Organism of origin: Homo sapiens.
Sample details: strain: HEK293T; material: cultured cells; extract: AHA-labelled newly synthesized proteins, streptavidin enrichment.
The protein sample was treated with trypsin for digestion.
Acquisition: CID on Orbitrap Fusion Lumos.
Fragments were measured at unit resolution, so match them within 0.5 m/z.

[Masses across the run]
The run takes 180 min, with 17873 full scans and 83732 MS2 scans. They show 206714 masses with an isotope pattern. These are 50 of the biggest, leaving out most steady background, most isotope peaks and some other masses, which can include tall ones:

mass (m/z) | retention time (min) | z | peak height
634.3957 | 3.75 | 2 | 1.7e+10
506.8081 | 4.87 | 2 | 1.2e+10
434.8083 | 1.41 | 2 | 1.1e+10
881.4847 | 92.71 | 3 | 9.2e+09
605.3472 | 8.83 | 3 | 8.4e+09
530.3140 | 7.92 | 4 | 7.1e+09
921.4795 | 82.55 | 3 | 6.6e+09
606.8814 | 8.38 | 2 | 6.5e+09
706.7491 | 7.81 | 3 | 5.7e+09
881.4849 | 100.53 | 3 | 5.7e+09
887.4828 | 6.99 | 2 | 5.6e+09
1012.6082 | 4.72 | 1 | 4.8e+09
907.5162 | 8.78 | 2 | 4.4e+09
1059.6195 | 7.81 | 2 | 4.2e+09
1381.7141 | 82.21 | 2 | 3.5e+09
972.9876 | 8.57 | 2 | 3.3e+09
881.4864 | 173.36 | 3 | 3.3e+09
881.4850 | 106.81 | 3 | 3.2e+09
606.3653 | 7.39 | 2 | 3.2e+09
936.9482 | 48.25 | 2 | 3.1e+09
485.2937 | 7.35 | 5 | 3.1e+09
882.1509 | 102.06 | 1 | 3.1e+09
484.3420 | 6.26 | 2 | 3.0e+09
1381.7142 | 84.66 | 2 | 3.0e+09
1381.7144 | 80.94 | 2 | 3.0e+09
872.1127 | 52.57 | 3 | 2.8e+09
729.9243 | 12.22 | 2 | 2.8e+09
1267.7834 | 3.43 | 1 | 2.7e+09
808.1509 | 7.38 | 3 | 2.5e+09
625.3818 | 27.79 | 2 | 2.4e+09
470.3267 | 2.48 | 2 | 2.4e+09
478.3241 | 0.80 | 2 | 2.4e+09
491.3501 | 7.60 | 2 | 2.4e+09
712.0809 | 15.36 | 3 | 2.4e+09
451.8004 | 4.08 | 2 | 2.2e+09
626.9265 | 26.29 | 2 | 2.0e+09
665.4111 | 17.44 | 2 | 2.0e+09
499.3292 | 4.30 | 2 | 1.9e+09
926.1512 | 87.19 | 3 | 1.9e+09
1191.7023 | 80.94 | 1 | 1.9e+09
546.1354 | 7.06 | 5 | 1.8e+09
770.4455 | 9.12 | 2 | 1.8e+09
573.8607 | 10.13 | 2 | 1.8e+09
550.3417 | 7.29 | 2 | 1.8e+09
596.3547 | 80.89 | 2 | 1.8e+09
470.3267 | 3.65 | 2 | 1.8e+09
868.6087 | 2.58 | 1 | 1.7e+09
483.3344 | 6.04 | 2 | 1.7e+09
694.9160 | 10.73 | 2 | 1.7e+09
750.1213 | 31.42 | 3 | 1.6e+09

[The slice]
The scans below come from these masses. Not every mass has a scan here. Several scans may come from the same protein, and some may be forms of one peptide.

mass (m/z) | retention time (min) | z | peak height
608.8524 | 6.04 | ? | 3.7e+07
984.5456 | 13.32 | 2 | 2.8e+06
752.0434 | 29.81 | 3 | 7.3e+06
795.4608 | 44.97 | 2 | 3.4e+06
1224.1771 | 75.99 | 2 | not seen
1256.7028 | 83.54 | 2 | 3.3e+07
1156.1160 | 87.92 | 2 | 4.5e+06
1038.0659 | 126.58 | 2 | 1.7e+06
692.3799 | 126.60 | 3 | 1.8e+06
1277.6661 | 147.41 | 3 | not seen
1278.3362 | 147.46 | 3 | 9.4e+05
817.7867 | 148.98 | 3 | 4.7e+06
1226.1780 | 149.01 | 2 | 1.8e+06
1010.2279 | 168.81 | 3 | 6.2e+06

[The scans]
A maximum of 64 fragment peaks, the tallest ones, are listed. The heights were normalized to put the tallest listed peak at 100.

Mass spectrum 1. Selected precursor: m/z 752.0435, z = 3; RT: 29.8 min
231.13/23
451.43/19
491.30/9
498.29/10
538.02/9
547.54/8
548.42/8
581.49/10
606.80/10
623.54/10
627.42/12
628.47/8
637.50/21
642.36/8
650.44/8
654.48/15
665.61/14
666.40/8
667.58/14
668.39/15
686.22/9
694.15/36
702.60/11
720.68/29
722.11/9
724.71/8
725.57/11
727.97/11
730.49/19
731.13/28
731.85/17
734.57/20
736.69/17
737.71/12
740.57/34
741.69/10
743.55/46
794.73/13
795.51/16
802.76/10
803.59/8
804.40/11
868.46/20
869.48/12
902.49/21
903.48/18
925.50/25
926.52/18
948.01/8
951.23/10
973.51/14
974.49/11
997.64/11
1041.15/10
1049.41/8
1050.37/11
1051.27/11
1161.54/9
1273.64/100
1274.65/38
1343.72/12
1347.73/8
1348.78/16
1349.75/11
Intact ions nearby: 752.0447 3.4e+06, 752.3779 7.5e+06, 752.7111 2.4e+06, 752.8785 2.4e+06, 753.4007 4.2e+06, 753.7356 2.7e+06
Leading candidate: (tmtpro)-WYVDGPASTAFQEHVSR, secure
Ion assignments:
491.30: b1
498.29: y4
538.02: y9^2+
581.49: y10^2+
627.42: y5
654.48: b2
665.61: y12^2+
694.15: y13^2+
868.46: b4
869.48: b4 13C
902.49: y7
925.50: b5
926.52: b5 13C
973.51: y8
974.49: y8 13C
1161.54: y10

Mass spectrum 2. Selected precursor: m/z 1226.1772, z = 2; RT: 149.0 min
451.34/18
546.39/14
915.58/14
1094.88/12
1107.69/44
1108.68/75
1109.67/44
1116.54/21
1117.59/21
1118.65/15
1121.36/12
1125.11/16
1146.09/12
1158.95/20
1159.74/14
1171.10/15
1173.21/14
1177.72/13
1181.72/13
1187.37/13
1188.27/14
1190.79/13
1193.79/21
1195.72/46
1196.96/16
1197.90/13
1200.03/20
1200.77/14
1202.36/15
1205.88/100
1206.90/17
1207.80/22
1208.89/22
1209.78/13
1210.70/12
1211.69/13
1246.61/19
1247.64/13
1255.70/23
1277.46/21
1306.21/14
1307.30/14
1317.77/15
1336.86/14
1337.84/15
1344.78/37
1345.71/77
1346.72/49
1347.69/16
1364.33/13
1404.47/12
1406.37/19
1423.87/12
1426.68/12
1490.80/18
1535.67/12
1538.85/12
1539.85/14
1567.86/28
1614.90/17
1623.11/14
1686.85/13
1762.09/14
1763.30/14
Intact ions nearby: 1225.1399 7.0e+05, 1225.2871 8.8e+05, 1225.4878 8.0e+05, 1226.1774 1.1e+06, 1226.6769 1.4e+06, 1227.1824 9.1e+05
Leading candidate: (tmtpro)-YWLFSDEVPGLFIEK(tmtpro), probable
Ion assignments:
451.34: y1
1107.69: y7
1116.54: b6
1317.77: y9-H2O
1344.78: b8

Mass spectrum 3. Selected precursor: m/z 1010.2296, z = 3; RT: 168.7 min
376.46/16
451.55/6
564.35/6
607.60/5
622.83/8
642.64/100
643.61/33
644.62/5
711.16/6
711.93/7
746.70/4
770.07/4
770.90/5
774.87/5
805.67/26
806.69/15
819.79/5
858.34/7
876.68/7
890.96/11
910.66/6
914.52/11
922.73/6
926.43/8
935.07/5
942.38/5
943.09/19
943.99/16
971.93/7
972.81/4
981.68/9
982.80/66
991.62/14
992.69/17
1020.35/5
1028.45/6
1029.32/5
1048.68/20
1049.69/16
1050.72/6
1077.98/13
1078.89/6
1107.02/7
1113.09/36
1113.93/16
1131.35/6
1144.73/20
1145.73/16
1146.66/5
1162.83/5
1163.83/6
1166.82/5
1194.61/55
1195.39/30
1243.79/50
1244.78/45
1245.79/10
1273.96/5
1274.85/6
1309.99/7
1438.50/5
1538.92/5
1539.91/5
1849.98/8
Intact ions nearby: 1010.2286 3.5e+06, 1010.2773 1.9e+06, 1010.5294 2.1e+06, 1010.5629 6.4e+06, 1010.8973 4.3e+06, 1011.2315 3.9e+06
Leading candidate: (tmtpro)-APPGFLGSLVPVVVETLGDAYPELQR, probable
Ion assignments:
376.46: b1
642.64: y5
643.61: y5 13C
770.07: b13^2+
805.67: y6
806.69: y6 13C
819.79: b14^2+
876.68: y7
943.09: y17^2+
991.62: y8
1048.68: y9
1049.69: y9 13C
1113.09: b20^2+
1144.73: b9 or y10-NH3
1194.61: b21^2+
1243.79: b10
1244.78: b10 13C
1538.92: b13
1539.91: b13 13C

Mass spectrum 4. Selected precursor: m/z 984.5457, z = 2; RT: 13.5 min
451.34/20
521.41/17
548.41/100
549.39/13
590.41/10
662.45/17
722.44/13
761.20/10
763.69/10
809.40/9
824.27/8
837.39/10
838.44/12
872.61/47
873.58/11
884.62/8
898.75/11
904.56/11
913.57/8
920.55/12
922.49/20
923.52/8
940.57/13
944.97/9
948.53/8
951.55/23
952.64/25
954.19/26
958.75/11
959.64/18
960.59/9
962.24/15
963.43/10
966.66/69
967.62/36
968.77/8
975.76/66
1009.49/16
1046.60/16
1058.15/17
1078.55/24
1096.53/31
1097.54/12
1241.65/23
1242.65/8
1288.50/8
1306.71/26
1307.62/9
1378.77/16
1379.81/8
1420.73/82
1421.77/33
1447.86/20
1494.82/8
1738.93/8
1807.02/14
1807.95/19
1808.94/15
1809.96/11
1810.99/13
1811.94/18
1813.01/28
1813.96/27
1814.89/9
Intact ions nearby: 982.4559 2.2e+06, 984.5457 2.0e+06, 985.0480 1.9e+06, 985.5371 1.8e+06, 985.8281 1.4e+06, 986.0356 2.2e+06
Leading candidate: (tmtpro)-TDNSSLSSPLNPK(tmtpro), secure
Ion assignments:
451.34: y1
521.41: b2
548.41: y2
549.39: y2 13C
662.45: y3
722.44: b4
809.40: b5
872.61: y5
873.58: y5 13C
904.56: b6-H2O
922.49: b6
923.52: b6 13C
959.64: y6
960.59: y6 13C
975.76: prec-H2O^2+
1009.49: b7
1046.60: y7
1078.55: b8-H2O
1096.53: b8
1097.54: b8 13C
1306.71: b10
1307.62: b10 13C
1420.73: b11
1421.77: b11 13C
1447.86: y11

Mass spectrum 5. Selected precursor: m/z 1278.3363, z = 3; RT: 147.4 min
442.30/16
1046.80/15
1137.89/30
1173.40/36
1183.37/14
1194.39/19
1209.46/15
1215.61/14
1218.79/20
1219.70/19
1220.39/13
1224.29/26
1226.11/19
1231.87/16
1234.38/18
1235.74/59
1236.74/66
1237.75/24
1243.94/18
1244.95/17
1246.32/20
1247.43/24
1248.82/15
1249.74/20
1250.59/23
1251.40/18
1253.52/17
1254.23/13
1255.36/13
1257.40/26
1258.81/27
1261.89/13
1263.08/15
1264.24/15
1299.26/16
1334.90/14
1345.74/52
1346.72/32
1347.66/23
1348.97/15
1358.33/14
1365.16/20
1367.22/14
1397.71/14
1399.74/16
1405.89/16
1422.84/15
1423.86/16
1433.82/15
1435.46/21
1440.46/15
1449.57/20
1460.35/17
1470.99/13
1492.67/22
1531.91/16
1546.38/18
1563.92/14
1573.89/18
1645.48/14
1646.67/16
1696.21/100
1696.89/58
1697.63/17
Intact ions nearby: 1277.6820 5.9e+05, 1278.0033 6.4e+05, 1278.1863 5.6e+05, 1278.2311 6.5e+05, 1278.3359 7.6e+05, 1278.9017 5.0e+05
Leading candidate: (tmtpro)-AVENTVQEAVGQ(deam)DEAVYMEEVPLALTAQVPGLR with an M+1 precursor, outside chance / (tmtpro)-AVENTVQEAVGQDEAVYMEEVPLALTAQVPGLR with an M+2 precursor, outside chance / (tmtpro)-AVEN(deam)TVQEAVGQDEAVYMEEVPLALTAQVPGLR with an M+1 precursor, outside chance
Ion assignments, assuming the first:
442.30: y4
1215.61: y22^2+
1218.79: y12-NH3 or a9
1235.74: y12
1249.74: b20^2+
1299.26: b21^2+
1334.90: y13
1345.74: b10
1346.72: b10 13C
1531.91: b12
1646.67: b13 or b28^2+
1696.21: b29^2+

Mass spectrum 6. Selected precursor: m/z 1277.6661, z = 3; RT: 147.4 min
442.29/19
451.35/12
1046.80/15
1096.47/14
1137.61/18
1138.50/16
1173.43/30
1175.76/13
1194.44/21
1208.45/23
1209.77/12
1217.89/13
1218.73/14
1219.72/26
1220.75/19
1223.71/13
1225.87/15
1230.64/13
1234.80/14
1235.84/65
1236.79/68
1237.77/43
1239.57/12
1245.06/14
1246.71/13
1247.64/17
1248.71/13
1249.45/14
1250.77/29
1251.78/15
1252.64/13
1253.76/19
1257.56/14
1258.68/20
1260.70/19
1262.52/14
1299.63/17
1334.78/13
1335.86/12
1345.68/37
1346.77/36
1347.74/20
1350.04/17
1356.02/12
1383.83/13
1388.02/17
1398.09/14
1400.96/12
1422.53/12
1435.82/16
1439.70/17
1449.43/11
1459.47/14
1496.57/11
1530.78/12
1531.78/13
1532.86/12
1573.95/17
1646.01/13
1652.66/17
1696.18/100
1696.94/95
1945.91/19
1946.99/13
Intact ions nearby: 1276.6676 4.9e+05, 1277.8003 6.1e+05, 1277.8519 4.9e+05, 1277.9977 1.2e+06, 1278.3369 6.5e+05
Leading candidate: (tmtpro)-AVENTVQEAVGQDEAVYMEEVPLALTAQVPGLR, probable
Ion assignments:
442.29: y4
1175.76: b8 or b19-H2O^2+
1218.73: y12-NH3 or a9
1234.80: y23-H2O^2+
1235.84: y12
1246.71: b9
1249.45: b20^2+
1334.78: y13
1335.86: y13 13C
1345.68: b10
1346.77: b10 13C
1439.70: b24^2+
1530.78: b12
1531.78: b12 13C
1646.01: b28^2+ or b13

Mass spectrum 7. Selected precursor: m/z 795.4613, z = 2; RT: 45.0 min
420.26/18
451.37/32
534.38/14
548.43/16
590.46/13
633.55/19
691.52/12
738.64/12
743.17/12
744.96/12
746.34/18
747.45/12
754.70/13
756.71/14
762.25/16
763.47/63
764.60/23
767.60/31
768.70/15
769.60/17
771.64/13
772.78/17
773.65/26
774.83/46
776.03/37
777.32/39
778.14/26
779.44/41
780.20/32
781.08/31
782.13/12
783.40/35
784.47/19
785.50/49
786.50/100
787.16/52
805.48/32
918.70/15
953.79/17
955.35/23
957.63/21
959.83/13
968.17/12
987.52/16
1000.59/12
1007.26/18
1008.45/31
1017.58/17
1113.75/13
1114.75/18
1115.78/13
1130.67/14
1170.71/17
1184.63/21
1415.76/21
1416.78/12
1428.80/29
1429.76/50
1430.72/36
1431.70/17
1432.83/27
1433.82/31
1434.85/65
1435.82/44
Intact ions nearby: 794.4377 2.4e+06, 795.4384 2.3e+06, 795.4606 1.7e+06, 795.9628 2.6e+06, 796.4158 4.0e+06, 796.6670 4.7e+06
Leading candidate: (tmtpro)-TGAVGDLVIIGDR, secure
Ion assignments:
534.38: b3
633.55: b4
785.50: y7
786.50: prec-H2O^2+
805.48: b6
918.70: b7
957.63: y9
1017.58: b8
1130.67: b9
1184.63: y12
1415.76: b12
1416.78: b12 13C

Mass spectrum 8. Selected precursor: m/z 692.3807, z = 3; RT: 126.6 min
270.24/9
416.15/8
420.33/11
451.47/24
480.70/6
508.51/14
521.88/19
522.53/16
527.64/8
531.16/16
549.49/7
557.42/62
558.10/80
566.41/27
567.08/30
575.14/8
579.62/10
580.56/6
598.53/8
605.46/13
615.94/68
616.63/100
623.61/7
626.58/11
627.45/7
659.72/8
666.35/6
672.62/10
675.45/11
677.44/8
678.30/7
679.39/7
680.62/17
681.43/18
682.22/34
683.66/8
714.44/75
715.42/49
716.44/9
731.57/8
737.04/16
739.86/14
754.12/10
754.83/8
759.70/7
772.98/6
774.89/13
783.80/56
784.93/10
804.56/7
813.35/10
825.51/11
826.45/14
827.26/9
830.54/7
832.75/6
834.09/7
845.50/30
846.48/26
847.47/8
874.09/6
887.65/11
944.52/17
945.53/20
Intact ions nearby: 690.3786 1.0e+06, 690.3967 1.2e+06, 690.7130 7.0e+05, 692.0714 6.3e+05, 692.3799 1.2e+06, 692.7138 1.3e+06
Leading candidate: (tmtpro)-LIEAVETAVMPQWQR, probable
Ion assignments:
508.51: y8^2+
521.88: b7-H2O^2+
531.16: b7^2+
557.42: b8-H2O^2+
566.41: b8^2+
615.94: b9^2+
623.61: y10^2+
672.62: b10-H2O^2+ or y11^2+
681.43: b10^2+
714.44: y5
731.57: b4
772.98: y13^2+
830.54: b5
845.50: y6
944.52: y7

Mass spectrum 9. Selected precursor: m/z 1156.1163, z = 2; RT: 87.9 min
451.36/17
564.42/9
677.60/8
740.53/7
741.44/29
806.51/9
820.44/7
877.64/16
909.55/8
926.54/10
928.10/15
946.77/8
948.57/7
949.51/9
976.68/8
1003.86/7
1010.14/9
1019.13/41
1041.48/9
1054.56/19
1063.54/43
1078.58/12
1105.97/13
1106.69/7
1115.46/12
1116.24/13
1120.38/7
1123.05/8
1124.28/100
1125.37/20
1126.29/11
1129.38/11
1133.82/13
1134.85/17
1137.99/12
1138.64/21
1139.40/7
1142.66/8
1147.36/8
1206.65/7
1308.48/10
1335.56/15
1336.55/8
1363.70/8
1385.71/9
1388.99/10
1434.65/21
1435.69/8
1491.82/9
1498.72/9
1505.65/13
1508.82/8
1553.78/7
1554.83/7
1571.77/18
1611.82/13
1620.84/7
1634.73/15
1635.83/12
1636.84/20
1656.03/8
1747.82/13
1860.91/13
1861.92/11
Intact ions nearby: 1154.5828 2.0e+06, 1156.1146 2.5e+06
Leading candidate: (tmtpro)-EAWEEEQEVAELLK(tmtpro), secure
Ion assignments:
451.36: y1
564.42: y2
677.60: y3
806.51: y4
820.44: b4
877.64: y5
949.51: b5
976.68: y6
1078.58: b6
1206.65: b7
1335.56: b8
1336.55: b8 13C
1434.65: b9
1435.69: b9 13C
1491.82: y10
1505.65: b10
1620.84: y11
1634.73: b11
1635.83: b11 13C
1747.82: b12
1860.91: b13
1861.92: b13 13C

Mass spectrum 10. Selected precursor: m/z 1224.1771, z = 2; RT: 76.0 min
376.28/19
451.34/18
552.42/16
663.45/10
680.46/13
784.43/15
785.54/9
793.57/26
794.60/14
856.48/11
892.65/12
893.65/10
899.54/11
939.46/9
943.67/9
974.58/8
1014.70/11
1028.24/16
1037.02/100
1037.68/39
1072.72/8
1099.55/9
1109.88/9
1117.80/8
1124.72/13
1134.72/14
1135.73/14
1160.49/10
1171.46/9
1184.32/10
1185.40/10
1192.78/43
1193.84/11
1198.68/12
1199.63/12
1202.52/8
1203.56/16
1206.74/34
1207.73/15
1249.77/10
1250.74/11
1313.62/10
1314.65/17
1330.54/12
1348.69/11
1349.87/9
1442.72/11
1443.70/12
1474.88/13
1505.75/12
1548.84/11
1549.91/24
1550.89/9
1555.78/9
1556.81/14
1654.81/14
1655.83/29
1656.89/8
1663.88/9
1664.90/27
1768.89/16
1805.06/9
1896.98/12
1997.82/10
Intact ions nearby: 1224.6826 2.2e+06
Leading candidate: (tmtpro)-APPVDDAEVDELVLQTK(tmtpro), secure
Ion assignments:
376.28: b1
451.34: y1
552.42: y2
663.45: y3-NH3
680.46: y3
784.43: b5
785.54: b5 13C
793.57: y4
794.60: y4 13C
892.65: y5
899.54: b6
939.46: y14^2+
1037.02: y16^2+
1099.55: b8
1134.72: y7
1198.68: b9
1249.77: y8
1313.62: b10
1348.69: y9
1349.87: y9 13C
1442.72: b11
1443.70: b11 13C
1548.84: y11
1555.78: b12
1654.81: b13
1663.88: y12

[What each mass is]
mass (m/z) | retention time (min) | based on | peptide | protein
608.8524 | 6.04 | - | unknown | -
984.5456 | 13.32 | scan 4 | (tmtpro)-TDNSSLSSPLNPK(tmtpro) | BAZ1B
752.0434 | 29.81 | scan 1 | (tmtpro)-WYVDGPASTAFQEHVSR | LSS
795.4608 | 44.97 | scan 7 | (tmtpro)-TGAVGDLVIIGDR | AARS2
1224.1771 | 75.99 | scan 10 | (tmtpro)-APPVDDAEVDELVLQTK(tmtpro) | BAZ1B
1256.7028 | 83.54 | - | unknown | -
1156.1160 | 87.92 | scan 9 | (tmtpro)-EAWEEEQEVAELLK(tmtpro) | BAZ1B
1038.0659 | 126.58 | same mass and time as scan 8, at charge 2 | (tmtpro)-LIEAVETAVMPQWQR | AARS2
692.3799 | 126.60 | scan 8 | (tmtpro)-LIEAVETAVMPQWQR | AARS2
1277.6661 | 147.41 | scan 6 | (tmtpro)-AVENTVQEAVGQDEAVYMEEVPLALTAQVPGLR | AARS2
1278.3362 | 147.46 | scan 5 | (tmtpro)-AVENTVQEAVGQ(deam)DEAVYMEEVPLALTAQVPGLR with an M+1 precursor (only a guess) | AARS2, if the peptide is right
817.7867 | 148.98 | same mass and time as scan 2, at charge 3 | (tmtpro)-YWLFSDEVPGLFIEK(tmtpro) | BAZ1B
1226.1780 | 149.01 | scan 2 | (tmtpro)-YWLFSDEVPGLFIEK(tmtpro) | BAZ1B
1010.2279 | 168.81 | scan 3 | (tmtpro)-APPGFLGSLVPVVVETLGDAYPELQR | AARS2

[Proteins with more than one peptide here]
- Scans 2, 4, 9 and 10: 4 peptides of Tyrosine-protein kinase BAZ1B (BAZ1B, Q9UIG0). These scans cover residues 64-77, 323-335, 912-926 and 1319-1335 of its 1483 residues.
- Scans 3, 6, 7 and 8: 4 peptides of Alanine--tRNA ligase, mitochondrial (AARS2, Q5JTZ9). These scans cover residues 367-392, 679-711, 757-769 and 827-841 of its 985 residues. Scan 5 may belong here too.